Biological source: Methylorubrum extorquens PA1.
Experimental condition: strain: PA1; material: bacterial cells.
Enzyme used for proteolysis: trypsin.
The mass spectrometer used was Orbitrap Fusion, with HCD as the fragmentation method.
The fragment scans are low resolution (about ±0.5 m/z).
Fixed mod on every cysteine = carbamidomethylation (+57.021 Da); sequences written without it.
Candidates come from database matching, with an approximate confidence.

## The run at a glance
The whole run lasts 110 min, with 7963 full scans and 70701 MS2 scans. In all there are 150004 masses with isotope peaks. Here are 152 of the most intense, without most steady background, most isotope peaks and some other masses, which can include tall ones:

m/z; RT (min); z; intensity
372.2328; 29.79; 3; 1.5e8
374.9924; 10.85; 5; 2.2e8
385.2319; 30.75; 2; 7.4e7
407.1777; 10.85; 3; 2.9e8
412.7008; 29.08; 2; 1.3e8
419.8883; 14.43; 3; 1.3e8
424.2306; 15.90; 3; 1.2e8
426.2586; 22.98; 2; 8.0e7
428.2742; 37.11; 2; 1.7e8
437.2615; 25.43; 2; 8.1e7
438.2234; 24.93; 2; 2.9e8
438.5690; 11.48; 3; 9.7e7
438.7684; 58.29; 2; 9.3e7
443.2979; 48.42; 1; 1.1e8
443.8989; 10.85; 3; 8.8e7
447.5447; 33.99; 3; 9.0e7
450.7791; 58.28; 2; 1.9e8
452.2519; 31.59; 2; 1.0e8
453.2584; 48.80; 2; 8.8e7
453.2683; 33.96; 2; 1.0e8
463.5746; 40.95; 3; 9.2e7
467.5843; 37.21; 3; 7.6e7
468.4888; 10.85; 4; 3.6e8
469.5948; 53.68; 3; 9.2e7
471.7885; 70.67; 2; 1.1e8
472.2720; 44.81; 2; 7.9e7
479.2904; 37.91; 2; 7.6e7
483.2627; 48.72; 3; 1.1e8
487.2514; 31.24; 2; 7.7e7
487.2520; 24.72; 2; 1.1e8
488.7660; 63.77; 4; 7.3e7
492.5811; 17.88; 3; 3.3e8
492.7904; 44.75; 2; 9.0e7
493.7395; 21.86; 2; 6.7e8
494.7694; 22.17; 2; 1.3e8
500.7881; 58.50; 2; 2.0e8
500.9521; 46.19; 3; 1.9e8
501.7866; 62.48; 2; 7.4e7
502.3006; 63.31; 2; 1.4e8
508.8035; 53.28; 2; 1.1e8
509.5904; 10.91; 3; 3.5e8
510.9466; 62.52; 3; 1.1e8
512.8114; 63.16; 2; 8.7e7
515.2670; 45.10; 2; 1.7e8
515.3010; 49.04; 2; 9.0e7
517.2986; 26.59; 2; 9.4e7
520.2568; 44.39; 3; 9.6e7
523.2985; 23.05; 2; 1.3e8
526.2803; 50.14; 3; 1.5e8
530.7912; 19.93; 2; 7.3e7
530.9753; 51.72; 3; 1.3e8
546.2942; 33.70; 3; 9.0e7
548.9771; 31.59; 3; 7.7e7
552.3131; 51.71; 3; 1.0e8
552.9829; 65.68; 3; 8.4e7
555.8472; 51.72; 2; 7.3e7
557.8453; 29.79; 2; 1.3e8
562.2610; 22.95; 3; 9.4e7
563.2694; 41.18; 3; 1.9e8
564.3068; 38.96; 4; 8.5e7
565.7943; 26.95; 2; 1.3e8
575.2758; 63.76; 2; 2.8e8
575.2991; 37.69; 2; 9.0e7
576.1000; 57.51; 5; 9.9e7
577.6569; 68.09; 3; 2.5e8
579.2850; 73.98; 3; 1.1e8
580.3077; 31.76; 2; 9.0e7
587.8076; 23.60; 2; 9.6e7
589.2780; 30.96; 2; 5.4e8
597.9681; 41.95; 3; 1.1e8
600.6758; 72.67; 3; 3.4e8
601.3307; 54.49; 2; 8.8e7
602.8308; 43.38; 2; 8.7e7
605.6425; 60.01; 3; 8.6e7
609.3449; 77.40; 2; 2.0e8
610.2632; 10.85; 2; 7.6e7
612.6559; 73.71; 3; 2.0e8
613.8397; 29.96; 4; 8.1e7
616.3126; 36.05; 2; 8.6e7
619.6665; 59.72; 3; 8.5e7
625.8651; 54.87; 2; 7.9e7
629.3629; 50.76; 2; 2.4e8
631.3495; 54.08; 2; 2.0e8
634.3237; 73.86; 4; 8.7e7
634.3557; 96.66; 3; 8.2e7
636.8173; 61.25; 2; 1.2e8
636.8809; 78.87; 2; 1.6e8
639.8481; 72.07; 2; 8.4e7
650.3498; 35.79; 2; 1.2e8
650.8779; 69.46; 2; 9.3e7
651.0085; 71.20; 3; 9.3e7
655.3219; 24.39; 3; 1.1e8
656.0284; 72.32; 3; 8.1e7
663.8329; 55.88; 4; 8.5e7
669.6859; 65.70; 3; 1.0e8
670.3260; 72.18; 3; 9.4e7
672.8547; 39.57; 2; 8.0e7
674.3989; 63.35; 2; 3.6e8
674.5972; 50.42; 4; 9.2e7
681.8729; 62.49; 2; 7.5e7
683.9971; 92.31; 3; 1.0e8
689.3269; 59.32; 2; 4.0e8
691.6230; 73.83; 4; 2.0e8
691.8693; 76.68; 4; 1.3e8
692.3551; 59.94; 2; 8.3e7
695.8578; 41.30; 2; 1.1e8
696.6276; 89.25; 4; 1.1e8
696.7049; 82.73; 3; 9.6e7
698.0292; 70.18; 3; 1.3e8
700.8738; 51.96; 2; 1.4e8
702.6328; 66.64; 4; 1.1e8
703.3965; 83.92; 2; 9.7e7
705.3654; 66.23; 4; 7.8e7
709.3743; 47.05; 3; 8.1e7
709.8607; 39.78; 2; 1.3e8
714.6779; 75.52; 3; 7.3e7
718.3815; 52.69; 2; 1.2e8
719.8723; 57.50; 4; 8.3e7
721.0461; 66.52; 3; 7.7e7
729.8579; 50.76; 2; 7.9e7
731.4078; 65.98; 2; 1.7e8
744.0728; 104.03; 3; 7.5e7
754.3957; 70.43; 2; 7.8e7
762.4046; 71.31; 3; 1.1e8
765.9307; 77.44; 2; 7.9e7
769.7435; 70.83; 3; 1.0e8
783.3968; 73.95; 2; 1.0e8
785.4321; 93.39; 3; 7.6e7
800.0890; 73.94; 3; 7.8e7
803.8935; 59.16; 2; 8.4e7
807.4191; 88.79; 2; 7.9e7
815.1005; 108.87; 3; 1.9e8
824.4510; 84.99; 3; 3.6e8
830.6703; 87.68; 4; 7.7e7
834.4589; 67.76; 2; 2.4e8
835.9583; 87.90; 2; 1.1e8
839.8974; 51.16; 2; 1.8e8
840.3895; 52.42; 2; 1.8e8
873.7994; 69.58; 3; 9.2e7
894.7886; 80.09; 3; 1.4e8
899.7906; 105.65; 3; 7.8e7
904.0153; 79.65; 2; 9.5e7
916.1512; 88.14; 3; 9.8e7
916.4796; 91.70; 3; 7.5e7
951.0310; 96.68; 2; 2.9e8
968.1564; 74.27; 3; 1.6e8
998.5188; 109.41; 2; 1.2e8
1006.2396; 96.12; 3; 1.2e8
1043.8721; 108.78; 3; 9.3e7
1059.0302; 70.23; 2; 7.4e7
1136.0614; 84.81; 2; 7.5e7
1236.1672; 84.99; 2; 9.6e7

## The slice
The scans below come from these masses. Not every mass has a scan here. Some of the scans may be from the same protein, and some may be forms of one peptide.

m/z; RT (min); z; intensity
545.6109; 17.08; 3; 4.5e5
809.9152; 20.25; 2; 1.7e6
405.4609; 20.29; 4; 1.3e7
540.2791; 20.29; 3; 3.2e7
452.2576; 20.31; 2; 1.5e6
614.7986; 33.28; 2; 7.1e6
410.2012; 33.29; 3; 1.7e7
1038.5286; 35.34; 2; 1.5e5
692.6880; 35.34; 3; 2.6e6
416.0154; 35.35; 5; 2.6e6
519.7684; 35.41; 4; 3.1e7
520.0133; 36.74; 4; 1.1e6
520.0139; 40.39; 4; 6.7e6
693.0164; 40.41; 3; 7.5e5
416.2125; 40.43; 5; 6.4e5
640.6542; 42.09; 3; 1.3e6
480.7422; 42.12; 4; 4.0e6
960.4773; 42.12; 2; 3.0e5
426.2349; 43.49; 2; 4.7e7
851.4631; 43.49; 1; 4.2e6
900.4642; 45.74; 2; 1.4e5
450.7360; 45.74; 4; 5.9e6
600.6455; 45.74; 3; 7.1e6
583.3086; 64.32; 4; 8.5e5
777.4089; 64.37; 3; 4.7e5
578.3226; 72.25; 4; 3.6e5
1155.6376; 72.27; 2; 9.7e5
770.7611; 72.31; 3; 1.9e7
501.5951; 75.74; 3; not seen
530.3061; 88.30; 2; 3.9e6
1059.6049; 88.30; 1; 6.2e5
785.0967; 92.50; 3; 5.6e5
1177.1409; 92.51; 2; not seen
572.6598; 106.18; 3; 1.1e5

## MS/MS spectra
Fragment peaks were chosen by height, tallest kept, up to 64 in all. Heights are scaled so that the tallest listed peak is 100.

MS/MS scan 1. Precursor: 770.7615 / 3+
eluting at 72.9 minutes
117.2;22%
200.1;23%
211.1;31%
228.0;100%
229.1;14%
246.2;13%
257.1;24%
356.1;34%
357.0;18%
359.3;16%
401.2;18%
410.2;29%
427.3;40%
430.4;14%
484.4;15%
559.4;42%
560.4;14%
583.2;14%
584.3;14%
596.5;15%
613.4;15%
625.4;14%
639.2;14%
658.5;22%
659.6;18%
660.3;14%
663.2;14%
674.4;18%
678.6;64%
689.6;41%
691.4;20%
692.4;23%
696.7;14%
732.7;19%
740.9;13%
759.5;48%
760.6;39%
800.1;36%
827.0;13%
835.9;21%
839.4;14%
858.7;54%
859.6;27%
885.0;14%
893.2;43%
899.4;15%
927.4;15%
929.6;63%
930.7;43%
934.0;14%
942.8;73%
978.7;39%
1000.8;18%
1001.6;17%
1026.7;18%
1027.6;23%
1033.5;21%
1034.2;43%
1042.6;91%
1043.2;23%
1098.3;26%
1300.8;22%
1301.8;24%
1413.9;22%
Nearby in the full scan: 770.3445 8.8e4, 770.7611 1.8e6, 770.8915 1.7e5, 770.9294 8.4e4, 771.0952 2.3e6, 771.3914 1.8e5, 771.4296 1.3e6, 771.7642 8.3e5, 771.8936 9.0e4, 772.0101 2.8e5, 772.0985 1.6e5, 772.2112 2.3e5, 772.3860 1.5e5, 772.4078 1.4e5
Leading candidate: VQQAVDAGKLDANAAVTVEALVK
ID confidence: 99%
Matched peaks: a2 (200.1), b2-NH3 (211.1), b2 (228.0), y2 (246.2), b3 (356.1), y3 (359.3), b4-NH3 (410.2), b4 (427.3), y4 (430.4), y5 (559.4), y5 M+1 (560.4), a6 (613.4), y6 (658.5), b14²⁺ (691.4), y7 (759.5), y16²⁺ (800.1), y17²⁺ (835.9), y8 (858.7), y8 M+1 (859.6), y18²⁺ (893.2), y9 (929.6), y9 M+1 (930.7), y19²⁺ (942.8), y10 (1000.8), y13 (1300.8), y14 (1413.9)

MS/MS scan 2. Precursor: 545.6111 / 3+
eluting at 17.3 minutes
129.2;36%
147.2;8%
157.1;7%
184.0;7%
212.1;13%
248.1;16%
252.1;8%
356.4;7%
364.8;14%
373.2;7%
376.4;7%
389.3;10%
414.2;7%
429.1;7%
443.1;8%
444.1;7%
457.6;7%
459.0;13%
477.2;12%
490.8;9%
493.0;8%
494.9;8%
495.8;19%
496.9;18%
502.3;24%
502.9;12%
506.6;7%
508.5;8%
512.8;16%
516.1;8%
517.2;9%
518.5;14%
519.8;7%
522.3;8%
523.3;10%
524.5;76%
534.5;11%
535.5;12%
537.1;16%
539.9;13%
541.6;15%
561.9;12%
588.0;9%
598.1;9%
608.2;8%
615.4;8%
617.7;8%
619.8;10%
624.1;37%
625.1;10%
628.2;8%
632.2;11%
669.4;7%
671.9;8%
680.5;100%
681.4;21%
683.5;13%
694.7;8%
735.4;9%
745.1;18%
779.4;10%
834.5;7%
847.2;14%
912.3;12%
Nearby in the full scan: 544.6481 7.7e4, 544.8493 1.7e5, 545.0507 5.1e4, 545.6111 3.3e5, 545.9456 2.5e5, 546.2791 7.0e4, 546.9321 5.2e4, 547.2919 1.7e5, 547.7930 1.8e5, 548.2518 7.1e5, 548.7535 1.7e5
Leading candidate: M(ox)KLNEIRDNEGATK
ID confidence: 99%
Matched peaks: y2 (248.1), b4²⁺ (252.1), b6²⁺ (373.2), y9²⁺ (502.3), b4 (502.9), b8²⁺ (508.5), y11²⁺ (624.1), b5 (632.2), y12²⁺ (680.5), b6 (745.1)

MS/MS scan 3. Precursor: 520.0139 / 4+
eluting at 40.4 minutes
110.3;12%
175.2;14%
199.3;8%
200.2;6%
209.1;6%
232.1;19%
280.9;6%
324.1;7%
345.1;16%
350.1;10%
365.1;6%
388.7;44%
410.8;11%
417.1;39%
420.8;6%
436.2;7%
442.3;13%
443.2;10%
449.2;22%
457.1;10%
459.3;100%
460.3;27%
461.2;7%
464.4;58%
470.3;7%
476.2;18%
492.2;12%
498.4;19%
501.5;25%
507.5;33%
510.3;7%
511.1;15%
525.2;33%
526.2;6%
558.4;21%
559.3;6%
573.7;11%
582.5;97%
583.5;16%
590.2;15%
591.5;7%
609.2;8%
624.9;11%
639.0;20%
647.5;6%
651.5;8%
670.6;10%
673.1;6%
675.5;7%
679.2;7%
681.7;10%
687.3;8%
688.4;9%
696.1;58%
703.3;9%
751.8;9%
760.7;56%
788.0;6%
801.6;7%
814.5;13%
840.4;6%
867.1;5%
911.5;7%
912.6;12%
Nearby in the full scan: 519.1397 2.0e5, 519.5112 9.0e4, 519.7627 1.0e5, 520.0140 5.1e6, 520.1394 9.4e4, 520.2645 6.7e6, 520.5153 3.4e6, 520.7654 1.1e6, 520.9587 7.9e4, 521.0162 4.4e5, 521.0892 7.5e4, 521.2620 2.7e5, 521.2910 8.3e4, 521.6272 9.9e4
Leading candidate: RGFN(deam)NIHAHDLNEVNLGR
ID confidence: 85%
Could also be: RGFNN(deam)IHAHDLNEVNLGR (confidence 15%)
These differ only in where the modification sits.
Matched peaks (best match): y1 (175.2), y2 (232.1), y3 (345.1), b10³⁺ (388.7), y4-NH3 (442.3), y4 (459.3), y4 M+1 (460.3), b12³⁺ (464.4), b4 (476.2), b13³⁺ (507.5), b9²⁺ (525.2), y5 (558.4), y5 M+1 (559.3), b10²⁺ (582.5), b5 (590.2), b11²⁺ (639.0), b12²⁺ (696.1), b6 (703.3), b13²⁺ (760.7), b7 (840.4), b15²⁺ (867.1), b8 (911.5)

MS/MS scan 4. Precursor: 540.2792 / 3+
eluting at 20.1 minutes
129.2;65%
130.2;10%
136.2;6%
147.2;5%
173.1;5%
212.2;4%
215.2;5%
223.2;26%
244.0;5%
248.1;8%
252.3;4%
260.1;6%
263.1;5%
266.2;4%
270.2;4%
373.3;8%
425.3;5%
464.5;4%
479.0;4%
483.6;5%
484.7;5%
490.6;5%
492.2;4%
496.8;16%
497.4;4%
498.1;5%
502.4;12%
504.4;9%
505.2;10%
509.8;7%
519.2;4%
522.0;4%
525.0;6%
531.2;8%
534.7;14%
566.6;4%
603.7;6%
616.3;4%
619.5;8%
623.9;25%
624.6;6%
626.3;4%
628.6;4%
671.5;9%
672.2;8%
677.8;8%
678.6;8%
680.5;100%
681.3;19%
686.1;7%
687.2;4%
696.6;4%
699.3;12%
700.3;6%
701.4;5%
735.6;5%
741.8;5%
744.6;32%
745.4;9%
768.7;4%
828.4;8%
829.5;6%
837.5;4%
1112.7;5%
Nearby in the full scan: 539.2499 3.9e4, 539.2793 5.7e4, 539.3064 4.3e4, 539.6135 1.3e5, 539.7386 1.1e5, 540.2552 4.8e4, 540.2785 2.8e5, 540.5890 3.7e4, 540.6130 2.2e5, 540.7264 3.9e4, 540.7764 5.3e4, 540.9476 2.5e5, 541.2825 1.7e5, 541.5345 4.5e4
Against scan 2, this peptide measures about 16.00 Da lighter. The peaks in common include that scan's y2, y9²⁺, y11²⁺ and y12²⁺. Shifted by that mass: scan 2's b5 to 616.3.
Leading candidate: MKLNEIRDNEGATK
ID confidence: 99%
Matched peaks: y1-H2O (129.2), y1 (147.2), y2 (248.1), b2 (260.1), b3 (373.3), y13³⁺ (496.8), y9²⁺ (502.4), y5 (505.2), prec-H2O³⁺ (534.7), b5 (616.3), y6 (619.5), y11²⁺ (623.9), y12-H2O²⁺ (671.5), y12²⁺ (680.5), y13²⁺ (744.6)

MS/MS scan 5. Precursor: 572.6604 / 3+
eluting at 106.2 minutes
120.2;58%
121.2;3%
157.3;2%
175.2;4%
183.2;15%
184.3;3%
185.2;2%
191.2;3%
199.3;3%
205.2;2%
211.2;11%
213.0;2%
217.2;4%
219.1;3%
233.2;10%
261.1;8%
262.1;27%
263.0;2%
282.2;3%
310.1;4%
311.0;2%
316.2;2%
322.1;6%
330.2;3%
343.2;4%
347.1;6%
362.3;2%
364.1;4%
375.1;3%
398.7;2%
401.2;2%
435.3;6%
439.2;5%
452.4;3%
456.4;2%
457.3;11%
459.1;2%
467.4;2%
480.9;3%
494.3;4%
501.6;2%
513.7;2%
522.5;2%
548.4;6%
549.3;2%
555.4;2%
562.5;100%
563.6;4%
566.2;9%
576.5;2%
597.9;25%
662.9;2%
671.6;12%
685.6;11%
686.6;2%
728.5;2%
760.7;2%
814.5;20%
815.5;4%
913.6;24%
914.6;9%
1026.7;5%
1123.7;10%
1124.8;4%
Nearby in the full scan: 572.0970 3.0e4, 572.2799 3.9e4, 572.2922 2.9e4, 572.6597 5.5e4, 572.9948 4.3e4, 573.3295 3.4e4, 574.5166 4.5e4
Leading candidate: GGFLFAPIVEHLLFR
ID confidence: 99%
Matched peaks: immonium F (120.2), y1 (175.2), b3 (262.1), y2 (322.1), y3 (435.3), y7²⁺ (457.3), a5 (494.3), y4 (548.4), y4 M+1 (549.3), y9²⁺ (562.5), y10²⁺ (597.9), y11²⁺ (671.6), y5 (685.6), y5 M+1 (686.6), y6 (814.5), y6 M+1 (815.5), y7 (913.6), y7 M+1 (914.6), y8 (1026.7), y9 (1123.7), y9 M+1 (1124.8)

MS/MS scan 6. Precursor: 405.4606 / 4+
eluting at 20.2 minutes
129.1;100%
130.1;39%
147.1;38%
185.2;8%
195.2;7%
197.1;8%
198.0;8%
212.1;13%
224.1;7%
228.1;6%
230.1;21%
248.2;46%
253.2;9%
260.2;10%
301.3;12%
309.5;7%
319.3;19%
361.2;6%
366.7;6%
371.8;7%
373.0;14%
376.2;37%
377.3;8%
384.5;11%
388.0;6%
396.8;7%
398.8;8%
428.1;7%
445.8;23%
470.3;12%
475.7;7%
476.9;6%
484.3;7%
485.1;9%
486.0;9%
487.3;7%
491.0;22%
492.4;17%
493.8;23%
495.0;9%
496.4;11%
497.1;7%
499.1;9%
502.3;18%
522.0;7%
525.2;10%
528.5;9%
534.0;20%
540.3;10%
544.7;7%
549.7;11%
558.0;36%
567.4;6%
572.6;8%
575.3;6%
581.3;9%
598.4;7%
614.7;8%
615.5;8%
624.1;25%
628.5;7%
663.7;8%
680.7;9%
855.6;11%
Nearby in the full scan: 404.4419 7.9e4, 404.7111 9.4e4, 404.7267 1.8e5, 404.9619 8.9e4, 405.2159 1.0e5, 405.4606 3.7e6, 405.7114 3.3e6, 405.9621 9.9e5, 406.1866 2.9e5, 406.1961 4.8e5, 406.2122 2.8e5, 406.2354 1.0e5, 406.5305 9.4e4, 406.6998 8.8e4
The same neutral mass as scan 4, at another charge and at about the same time. The peaks in common include scan 4's b2, y1, y2, y9²⁺, y11²⁺ and y12²⁺.
Leading candidate: MKLNEIRDNEGATK
ID confidence: 99%
Matched peaks: y1-H2O (129.1), y1 (147.1), y2 (248.2), y5²⁺ (253.2), b2 (260.2), y3 (319.3), y4 (376.2), y4 M+1 (377.3), y8²⁺ (445.8), b4-NH3 (470.3), y9²⁺ (502.3), b9²⁺ (558.0), b5-H2O (598.4), y11²⁺ (624.1), y12²⁺ (680.7)

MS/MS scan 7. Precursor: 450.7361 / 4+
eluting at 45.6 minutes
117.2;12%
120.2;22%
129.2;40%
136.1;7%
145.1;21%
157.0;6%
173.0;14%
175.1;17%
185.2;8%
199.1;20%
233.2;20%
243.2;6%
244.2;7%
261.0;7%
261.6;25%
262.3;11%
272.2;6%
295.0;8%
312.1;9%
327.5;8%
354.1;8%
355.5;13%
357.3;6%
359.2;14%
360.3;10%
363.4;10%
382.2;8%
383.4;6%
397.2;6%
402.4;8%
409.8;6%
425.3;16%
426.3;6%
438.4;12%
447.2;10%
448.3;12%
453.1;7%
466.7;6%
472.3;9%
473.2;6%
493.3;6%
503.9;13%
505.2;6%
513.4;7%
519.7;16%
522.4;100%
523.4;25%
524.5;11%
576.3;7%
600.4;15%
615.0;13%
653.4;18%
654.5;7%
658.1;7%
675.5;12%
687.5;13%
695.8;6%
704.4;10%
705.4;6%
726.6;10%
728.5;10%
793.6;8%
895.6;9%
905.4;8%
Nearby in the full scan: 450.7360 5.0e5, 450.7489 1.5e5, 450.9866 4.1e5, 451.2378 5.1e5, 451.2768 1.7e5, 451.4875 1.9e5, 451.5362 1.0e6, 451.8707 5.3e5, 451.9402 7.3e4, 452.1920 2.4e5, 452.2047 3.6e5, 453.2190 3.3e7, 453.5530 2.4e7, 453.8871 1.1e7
Leading candidate: SGVSIKGFEGGQMPLHR
ID confidence: 99%
Matched peaks: immonium F (120.2), b2 (145.1), y1 (175.1), b3 (244.2), y2 (312.1), y5²⁺ (327.5), y3 (425.3), y8²⁺ (448.3), y9-H2O²⁺ (503.9), y14³⁺ (519.7), y4 (522.4), y4 M+1 (523.4), y11²⁺ (615.0), y5 (653.4), y5 M+1 (654.5), y13-H2O²⁺ (726.6), y8 (895.6), b9 (905.4)

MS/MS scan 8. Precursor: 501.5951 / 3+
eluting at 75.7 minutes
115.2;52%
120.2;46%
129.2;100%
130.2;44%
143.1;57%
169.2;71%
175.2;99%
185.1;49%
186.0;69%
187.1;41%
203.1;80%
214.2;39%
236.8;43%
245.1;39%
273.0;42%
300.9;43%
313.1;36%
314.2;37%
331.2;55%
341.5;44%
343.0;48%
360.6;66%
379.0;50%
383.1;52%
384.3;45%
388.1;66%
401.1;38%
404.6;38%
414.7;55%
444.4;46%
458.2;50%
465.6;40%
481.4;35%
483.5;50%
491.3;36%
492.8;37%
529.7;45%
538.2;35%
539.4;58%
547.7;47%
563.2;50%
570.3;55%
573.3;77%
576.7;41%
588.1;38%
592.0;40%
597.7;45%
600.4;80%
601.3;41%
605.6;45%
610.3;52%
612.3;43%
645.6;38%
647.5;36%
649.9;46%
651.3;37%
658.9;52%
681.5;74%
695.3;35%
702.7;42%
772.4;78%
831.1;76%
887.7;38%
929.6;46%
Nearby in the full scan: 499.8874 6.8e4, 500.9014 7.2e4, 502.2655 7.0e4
Leading candidate: AGGSVTTTFAAGVAHR
ID confidence: 99%
Matched peaks: immonium F (120.2), b2 (129.2), y1 (175.2), b3 (186.0), b4 (273.0), y3 (383.1), y8²⁺ (414.7), y9²⁺ (465.6), y5 (539.4), y6 (610.3), y7 (681.5), y9 (929.6)

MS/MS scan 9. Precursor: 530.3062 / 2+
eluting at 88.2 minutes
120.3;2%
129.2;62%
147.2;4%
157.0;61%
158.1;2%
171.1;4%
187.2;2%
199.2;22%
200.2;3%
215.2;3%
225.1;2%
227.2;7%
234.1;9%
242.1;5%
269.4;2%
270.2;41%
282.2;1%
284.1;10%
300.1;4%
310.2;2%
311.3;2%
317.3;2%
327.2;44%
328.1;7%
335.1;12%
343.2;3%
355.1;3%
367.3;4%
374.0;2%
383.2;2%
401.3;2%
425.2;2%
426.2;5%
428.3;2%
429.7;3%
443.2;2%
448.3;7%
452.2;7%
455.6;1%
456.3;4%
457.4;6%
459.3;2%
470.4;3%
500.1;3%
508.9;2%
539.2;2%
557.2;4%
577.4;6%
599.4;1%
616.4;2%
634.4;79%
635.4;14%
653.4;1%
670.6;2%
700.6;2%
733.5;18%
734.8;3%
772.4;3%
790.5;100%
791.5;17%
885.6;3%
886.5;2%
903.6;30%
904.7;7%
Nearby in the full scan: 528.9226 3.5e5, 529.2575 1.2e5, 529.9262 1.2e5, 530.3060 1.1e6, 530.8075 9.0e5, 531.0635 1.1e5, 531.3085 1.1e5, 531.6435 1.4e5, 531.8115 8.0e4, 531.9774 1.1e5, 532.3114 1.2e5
Leading candidate: (carb)-LLGVGELTSK
ID confidence: 85%
Could also be: other (confidence 15%)
Matched peaks: a1 (129.2), y1 (147.2), b1 (157.0), y2 (234.1), a2 (242.1), b2 (270.2), b3 (327.2), y3 (335.1), y7²⁺ (367.3), b4 (426.2), y4 (448.3), y5 (577.4), y6 (634.4), y6 M+1 (635.4), y7 (733.5), y8-H2O (772.4), y8 (790.5), y8 M+1 (791.5), y9 (903.6), y9 M+1 (904.7)

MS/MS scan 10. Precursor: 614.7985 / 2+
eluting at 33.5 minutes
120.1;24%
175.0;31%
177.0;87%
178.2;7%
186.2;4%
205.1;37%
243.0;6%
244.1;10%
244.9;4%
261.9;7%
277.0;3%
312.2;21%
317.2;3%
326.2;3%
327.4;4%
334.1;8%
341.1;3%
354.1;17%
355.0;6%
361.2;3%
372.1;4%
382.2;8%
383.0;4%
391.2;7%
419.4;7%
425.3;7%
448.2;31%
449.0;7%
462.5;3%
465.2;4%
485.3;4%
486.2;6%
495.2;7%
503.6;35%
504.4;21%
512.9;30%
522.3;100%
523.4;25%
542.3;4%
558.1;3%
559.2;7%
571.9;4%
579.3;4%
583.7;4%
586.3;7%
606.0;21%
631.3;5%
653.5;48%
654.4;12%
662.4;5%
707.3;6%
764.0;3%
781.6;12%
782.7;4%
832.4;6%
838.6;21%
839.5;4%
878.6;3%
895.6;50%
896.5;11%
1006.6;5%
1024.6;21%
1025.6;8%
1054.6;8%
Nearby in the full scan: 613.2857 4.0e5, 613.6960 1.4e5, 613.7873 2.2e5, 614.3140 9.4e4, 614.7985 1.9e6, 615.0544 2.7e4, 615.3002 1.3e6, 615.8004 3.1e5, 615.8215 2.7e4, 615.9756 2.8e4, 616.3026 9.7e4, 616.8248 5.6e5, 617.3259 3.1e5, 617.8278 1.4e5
Relative to scan 7, this peptide measures about 571.33 Da lighter. Recurring here: that scan's y1, y2, y3, y4, y5, y5²⁺ and y8. Moved by the same mass: that scan's b9 to 334.1 (b3 here).
Leading candidate: GFEGGQMPLHR
ID confidence: 99%
Matched peaks: immonium F (120.1), y1 (175.0), a2 (177.0), b2 (205.1), y2 (312.2), y5²⁺ (327.4), b3 (334.1), b4 (391.2), y3 (425.3), b5 (448.2), y4-H2O (504.4), y9²⁺ (512.9), y4 (522.3), y4 M+1 (523.4), b6-NH3 (559.2), y10²⁺ (586.3), prec-H2O²⁺ (606.0), y5 (653.5), y5 M+1 (654.4), b7 (707.3), y6 (781.6), y6 M+1 (782.7), y7 (838.6), y7 M+1 (839.5), y8 (895.6), y8 M+1 (896.5), y9-H2O (1006.6), y9 (1024.6), y9 M+1 (1025.6), b10 (1054.6)

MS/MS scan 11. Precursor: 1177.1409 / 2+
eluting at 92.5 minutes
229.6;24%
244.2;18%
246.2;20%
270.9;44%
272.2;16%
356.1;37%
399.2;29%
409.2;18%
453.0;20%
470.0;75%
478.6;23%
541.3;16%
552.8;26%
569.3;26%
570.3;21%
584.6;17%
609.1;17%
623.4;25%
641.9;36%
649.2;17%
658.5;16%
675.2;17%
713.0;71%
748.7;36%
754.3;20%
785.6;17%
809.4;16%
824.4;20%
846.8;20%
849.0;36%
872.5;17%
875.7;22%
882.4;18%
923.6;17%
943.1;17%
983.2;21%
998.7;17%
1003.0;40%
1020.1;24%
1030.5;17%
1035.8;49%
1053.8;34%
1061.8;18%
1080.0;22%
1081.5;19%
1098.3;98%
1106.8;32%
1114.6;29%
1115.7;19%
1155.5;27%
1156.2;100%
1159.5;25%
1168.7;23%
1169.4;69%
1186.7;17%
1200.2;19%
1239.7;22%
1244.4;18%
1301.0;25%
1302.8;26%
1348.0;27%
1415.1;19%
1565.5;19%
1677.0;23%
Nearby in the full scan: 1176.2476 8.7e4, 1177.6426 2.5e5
Against scan 1, this peptide measures about 43.00 Da heavier. Recurring here: that scan's y2 and y6. Shifted by that mass, divided by the ion's charge: scan 1's b2 to 270.9, b3 to 399.2, b4 to 470.0, b14²⁺ to 713.0.
Leading candidate: (carb)-VQQAVDAGKLDANAAVTVEALVK
ID confidence: 85%
Could also be: other (confidence 15%)
Matched peaks: y2 (246.2), b2 (270.9), b3 (399.2), b4-NH3 (453.0), b4 (470.0), a5 or y5-H2O (541.3), b5 (569.3), y13-H2O²⁺ (641.9), y6 (658.5), b14²⁺ (713.0), b15²⁺ (748.7), b9-NH3 (923.6), b10 (1053.8), y11 (1114.6), y11 M+1 (1115.7), b12 (1239.7)

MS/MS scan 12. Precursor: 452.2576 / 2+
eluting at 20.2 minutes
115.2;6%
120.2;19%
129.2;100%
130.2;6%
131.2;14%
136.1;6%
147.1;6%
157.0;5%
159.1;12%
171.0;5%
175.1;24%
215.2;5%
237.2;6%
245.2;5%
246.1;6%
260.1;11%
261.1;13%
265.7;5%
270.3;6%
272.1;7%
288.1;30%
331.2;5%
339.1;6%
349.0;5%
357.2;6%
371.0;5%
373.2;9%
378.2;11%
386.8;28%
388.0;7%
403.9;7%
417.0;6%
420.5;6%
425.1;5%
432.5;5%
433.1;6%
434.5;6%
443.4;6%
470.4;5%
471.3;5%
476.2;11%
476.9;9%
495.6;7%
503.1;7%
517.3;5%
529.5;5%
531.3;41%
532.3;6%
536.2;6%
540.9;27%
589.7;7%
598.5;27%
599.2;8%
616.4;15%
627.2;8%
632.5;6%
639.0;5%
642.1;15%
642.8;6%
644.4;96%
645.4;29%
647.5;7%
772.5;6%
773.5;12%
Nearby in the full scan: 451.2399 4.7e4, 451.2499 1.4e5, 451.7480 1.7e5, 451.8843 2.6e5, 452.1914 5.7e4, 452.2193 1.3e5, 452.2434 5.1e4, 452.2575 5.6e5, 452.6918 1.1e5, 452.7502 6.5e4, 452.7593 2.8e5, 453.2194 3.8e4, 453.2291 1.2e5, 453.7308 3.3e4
Compared with scan 4, the neutral mass is about 715.32 Da lighter. Recurring here: scan 4's b2, b3 and b5. Shifted by that mass, divided by the ion's charge: that scan's y13²⁺ to 386.8 (y6²⁺ here).
Leading candidate: MKLNEIR
ID confidence: 99%
Matched peaks: y1 (175.1), b2 (260.1), y2-H2O (270.3), y2 (288.1), b3 (373.2), y6²⁺ (386.8), y4 (531.3), y4 M+1 (532.3), b5-NH3 (599.2), b5 (616.4), y5 (644.4), y5 M+1 (645.4), y6 (772.5)

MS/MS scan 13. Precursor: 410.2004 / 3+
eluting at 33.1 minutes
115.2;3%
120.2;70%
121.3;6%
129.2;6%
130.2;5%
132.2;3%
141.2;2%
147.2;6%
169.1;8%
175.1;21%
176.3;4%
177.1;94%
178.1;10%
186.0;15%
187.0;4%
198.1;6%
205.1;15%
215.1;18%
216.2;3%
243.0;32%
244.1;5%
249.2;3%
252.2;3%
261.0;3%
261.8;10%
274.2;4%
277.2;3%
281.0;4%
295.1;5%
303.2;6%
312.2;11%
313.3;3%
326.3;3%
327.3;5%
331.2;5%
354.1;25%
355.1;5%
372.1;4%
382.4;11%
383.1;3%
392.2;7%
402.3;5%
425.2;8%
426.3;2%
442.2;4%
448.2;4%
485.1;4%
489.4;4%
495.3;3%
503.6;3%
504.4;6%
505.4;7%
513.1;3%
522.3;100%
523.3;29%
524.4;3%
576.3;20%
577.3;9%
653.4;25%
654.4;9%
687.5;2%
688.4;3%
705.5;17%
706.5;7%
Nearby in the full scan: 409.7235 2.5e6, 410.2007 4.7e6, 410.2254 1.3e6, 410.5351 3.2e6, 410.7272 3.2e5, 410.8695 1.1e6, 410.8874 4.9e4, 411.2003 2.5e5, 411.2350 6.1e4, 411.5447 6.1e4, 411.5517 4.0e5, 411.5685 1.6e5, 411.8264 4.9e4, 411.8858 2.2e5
The same neutral mass as scan 10, in a different charge state and at about the same time. The peaks in common include scan 10's b2, y1, y2, y3, y4 and y5.
Leading candidate: GFEGGQMPLHR
ID confidence: 99%
Matched peaks: immonium F (120.2), y1 (175.1), a2 (177.1), b2 (205.1), y2-NH3 (295.1), y2 (312.2), b7²⁺ (354.1), y3 (425.2), y3 M+1 (426.3), y4 (522.3), y4 M+1 (523.3), b6 (576.3), b6 M+1 (577.3), y5 (653.4), y5 M+1 (654.4)

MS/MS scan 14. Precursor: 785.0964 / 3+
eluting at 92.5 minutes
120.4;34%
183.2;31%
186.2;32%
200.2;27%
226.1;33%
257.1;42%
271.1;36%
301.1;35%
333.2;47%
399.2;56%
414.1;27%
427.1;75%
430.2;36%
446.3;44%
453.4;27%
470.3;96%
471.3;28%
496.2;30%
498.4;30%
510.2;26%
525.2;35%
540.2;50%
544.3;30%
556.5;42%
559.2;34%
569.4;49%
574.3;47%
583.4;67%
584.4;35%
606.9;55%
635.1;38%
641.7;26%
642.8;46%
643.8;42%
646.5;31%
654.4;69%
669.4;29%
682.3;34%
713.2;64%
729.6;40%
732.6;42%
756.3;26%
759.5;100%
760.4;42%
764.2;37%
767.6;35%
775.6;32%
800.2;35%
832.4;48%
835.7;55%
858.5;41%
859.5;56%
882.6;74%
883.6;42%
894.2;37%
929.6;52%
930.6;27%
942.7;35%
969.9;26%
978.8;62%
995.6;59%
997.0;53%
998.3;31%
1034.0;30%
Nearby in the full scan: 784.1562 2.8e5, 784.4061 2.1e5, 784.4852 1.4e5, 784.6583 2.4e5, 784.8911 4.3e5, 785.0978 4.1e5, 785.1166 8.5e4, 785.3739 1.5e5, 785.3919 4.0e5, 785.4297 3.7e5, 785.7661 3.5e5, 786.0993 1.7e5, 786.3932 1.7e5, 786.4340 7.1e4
Same neutral mass as scan 11, at another charge and at about the same time. The peaks in common include scan 11's b2, b3, b4, b5 and b14²⁺.
Leading candidate: (carb)-VQQAVDAGKLDANAAVTVEALVK
ID confidence: 90%
Matched peaks: b3²⁺ (200.2), b2 (271.1), b3 (399.2), y4 (430.2), b4 (470.3), b4 M+1 (471.3), y5 (559.2), b5 (569.4), b14²⁺ (713.2), y7 (759.5), y7 M+1 (760.4), y16²⁺ (800.2), y17²⁺ (835.7), y8 (858.5), y9 (929.6), y9 M+1 (930.6), y19²⁺ (942.7), b20²⁺ (998.3)

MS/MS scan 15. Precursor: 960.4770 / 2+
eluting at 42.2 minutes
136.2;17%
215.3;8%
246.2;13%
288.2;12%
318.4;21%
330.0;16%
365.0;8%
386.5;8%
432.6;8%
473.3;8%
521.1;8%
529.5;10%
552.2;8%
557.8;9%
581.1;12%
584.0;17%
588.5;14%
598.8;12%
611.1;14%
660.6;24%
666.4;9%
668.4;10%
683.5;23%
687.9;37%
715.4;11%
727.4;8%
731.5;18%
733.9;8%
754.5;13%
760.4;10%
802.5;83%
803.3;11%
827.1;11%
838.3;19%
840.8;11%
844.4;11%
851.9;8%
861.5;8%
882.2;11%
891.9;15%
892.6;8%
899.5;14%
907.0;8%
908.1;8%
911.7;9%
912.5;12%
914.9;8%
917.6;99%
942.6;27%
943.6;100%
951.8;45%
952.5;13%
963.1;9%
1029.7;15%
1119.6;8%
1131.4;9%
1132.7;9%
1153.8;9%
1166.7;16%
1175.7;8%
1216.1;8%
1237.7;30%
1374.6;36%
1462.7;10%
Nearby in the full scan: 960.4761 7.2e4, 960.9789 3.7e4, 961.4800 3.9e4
Leading candidate: GFNNIHAHDLNEVNLGR
ID confidence: 99%
Matched peaks: y2-NH3 (215.3), y10²⁺ (584.0), b6-NH3 (666.4), b6 (683.5), y12²⁺ (687.9), b13²⁺ (731.5), b7 (754.5), prec-H2O²⁺ (951.8), y9 (1029.7), b10 (1119.6), y10 (1166.7), y11 (1237.7), y12 (1374.6)

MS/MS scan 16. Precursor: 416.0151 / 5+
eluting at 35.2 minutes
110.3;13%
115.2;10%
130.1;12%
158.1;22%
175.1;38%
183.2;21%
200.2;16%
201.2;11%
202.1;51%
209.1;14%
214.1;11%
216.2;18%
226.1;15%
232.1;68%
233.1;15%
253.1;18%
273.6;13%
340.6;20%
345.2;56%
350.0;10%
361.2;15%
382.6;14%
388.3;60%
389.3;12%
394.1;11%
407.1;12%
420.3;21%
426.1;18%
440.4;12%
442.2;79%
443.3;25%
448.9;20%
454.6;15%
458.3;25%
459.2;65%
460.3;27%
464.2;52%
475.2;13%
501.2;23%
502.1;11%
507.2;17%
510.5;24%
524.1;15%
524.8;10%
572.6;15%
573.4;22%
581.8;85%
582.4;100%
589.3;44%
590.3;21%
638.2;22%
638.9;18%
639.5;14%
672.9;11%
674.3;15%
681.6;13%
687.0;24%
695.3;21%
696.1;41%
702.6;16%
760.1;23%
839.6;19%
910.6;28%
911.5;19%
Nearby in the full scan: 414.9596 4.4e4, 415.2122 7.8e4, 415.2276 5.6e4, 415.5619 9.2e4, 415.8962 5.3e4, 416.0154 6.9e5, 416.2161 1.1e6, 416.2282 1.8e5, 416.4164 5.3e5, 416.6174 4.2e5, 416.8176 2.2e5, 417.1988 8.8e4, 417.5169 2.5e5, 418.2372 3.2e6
Compared with scan 3, the neutral mass is about 0.99 Da lighter. Shared peaks include scan 3's b10³⁺, b12³⁺, y1, y2, y3 and y4.
Leading candidate: RGFNNIHAHDLNEVNLGR
ID confidence: 99%
Matched peaks: y1 (175.1), b2 (214.1), y2 (232.1), y3 (345.2), b3 (361.2), b10³⁺ (388.3), y4-NH3 (442.2), y4-NH3 M+1 (443.3), y4 (459.2), y4 M+1 (460.3), b12³⁺ (464.2), b4 (475.2), b10²⁺ (581.8), b5 (589.3), b5 M+1 (590.3), b11²⁺ (638.2), a6 (674.3), b12²⁺ (695.3), b13²⁺ (760.1)

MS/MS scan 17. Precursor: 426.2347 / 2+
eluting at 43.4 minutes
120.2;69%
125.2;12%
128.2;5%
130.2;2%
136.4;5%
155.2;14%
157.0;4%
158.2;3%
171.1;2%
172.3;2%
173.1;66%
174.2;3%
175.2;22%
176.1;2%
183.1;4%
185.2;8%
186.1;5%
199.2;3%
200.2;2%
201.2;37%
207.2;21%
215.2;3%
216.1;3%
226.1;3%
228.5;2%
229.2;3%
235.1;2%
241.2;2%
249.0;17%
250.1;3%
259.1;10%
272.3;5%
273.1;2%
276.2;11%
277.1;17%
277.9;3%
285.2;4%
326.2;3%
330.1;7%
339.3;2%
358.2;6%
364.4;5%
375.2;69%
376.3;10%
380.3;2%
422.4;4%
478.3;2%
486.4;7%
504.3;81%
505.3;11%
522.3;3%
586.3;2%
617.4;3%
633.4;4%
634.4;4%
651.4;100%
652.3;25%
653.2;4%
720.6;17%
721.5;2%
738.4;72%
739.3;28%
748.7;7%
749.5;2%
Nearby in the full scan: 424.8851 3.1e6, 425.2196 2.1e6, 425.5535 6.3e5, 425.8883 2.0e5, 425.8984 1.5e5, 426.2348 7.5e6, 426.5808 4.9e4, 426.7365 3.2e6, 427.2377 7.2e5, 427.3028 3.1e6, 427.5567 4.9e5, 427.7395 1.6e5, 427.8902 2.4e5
Leading candidate: LSFEVTR
ID confidence: 99%
Matched peaks: immonium F (120.2), a2 (173.1), y1 (175.2), b2-H2O (183.1), b2 (201.2), y2-NH3 (259.1), y2 (276.2), y5²⁺ (326.2), y3 (375.2), y3 M+1 (376.3), y4-H2O (486.4), y4 (504.3), y4 M+1 (505.3), y5-H2O (633.4), y5 (651.4), y5 M+1 (652.3), y6 (738.4), y6 M+1 (739.3)

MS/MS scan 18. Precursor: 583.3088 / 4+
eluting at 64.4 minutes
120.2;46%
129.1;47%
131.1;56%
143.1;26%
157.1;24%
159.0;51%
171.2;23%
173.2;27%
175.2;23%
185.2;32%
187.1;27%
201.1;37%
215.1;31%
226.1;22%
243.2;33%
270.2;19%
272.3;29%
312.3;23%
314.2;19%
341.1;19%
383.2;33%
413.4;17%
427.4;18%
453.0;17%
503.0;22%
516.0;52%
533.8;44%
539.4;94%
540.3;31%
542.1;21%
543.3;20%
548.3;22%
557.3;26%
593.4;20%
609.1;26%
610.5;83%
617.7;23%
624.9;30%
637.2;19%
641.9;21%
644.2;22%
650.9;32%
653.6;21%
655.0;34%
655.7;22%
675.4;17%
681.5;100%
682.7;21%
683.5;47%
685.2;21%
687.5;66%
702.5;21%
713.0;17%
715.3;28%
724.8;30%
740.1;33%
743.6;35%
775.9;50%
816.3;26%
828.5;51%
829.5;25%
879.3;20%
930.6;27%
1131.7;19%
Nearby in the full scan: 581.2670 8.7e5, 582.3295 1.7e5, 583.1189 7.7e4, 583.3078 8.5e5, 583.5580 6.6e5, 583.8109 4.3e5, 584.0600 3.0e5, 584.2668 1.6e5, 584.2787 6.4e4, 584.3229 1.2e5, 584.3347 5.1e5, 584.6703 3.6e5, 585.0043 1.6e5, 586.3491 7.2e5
Relative to scan 8, this peptide measures about 827.44 Da heavier. The peaks in common include scan 8's y1, y3, y5, y6 and y7.
Leading candidate: SAIEAVEKAGGSVTTTFAAGVAHR
ID confidence: 99%
Matched peaks: immonium F (120.2), a2 (131.1), b2 (159.0), y1 (175.2), b3 (272.3), y2 (312.3), y3 (383.2), y10²⁺ (516.0), y5 (539.4), y5 M+1 (540.3), y6-NH3 (593.4), y6 (610.5), b14-H2O²⁺ (641.9), y20³⁺ (644.2), b14²⁺ (650.9), y7 (681.5), y7 M+1 (682.7), y17²⁺ (816.3), y8 or b8 (828.5), y11 (1131.7)

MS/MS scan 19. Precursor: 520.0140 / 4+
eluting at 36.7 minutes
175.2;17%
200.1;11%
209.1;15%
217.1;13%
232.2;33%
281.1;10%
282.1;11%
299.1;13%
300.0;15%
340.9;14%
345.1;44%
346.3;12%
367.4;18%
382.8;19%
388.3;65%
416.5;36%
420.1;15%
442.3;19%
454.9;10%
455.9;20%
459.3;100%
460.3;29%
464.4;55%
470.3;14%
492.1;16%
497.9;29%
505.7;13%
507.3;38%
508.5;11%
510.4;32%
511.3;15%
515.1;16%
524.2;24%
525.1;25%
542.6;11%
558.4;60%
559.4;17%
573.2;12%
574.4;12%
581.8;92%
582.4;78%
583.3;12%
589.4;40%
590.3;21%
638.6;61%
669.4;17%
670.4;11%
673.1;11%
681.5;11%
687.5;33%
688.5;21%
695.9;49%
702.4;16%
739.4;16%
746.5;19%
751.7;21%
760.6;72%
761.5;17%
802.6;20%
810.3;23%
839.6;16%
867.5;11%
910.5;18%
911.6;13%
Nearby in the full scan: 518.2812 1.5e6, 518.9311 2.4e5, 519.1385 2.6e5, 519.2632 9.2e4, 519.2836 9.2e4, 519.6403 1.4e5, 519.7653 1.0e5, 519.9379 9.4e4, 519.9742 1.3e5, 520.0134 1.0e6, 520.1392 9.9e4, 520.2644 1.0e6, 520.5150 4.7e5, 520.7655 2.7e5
Same precursor as scan 3, but 4 min earlier. A modification may sit on another residue here, which would move the fragments between the two sites. Shared peaks include that scan's b12²⁺, b12³⁺, b13²⁺, y1, y2, y3, y4 and y5.
Leading candidate: RGFNNIHAHDLN(deam)EVNLGR
ID confidence: 95%
Matched peaks: y1 (175.2), y2 (232.2), y3 (345.1), b10³⁺ (388.3), y4-NH3 (442.3), b8²⁺ (455.9), y4 (459.3), y4 M+1 (460.3), b12³⁺ (464.4), y5 (558.4), y5 M+1 (559.4), b10²⁺ (581.8), b5 (589.4), b11²⁺ (638.6), y6-H2O (669.4), y6 (687.5), b12²⁺ (695.9), b6 (702.4), b13²⁺ (760.6), b14²⁺ (810.3), b7 (839.6), b8 (910.5), b8 M+1 (911.6)

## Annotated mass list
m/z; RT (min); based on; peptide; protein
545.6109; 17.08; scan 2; M(ox)KLNEIRDNEGATK; rplO
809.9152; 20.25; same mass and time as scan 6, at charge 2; MKLNEIRDNEGATK; rplO
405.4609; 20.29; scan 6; MKLNEIRDNEGATK; rplO
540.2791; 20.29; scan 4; MKLNEIRDNEGATK; rplO
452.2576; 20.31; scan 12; MKLNEIR; rplO
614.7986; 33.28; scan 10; GFEGGQMPLHR; rplO
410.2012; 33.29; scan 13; GFEGGQMPLHR; rplO
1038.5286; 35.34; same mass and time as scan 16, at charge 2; RGFNNIHAHDLNEVNLGR; rplO
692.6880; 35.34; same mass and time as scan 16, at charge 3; RGFNNIHAHDLNEVNLGR; rplO
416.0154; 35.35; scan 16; RGFNNIHAHDLNEVNLGR; rplO
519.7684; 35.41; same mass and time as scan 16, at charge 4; RGFNNIHAHDLNEVNLGR; rplO
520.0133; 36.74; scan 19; RGFNNIHAHDLN(deam)EVNLGR; rplO
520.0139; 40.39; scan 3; RGFN(deam)NIHAHDLNEVNLGR (site uncertain); rplO
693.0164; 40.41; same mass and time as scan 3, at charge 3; RGFN(deam)NIHAHDLNEVNLGR (site uncertain); rplO
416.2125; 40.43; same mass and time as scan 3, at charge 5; RGFN(deam)NIHAHDLNEVNLGR (site uncertain); rplO
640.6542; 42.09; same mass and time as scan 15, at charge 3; GFNNIHAHDLNEVNLGR; rplO
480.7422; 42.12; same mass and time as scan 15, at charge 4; GFNNIHAHDLNEVNLGR; rplO
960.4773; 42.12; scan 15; GFNNIHAHDLNEVNLGR; rplO
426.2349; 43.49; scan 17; LSFEVTR; rplO
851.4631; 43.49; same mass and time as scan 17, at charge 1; LSFEVTR; rplO
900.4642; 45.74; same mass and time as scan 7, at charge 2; SGVSIKGFEGGQMPLHR; rplO
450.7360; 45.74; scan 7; SGVSIKGFEGGQMPLHR; rplO
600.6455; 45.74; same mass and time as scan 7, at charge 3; SGVSIKGFEGGQMPLHR; rplO
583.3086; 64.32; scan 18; SAIEAVEKAGGSVTTTFAAGVAHR; rplO
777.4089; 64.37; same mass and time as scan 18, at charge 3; SAIEAVEKAGGSVTTTFAAGVAHR; rplO
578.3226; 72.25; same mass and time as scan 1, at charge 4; VQQAVDAGKLDANAAVTVEALVK; rplO
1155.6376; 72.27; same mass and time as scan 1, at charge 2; VQQAVDAGKLDANAAVTVEALVK; rplO
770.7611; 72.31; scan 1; VQQAVDAGKLDANAAVTVEALVK; rplO
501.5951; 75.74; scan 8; AGGSVTTTFAAGVAHR; rplO
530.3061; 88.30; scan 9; (carb)-LLGVGELTSK; rplO
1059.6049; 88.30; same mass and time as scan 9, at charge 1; (carb)-LLGVGELTSK; rplO
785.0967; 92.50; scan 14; (carb)-VQQAVDAGKLDANAAVTVEALVK; rplO
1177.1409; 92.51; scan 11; (carb)-VQQAVDAGKLDANAAVTVEALVK; rplO
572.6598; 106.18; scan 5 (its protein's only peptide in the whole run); GGFLFAPIVEHLLFR; Plasmid encoded RepA protein (A0AAX3WCW9) (rests on one peptide)

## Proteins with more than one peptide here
- Scans 1, 2, 3, 4, 6, 7, 8, 9, 10, 11, 12, 13, 14, 15, 16, 17, 18 and 19: 11 peptides of Large ribosomal subunit protein uL15 (rplO, A9W4S1, Methylorubrum extorquens). These scans cover residues 1-14, 42-58, 63-103, 116-132 and 136-159 of its 169 residues.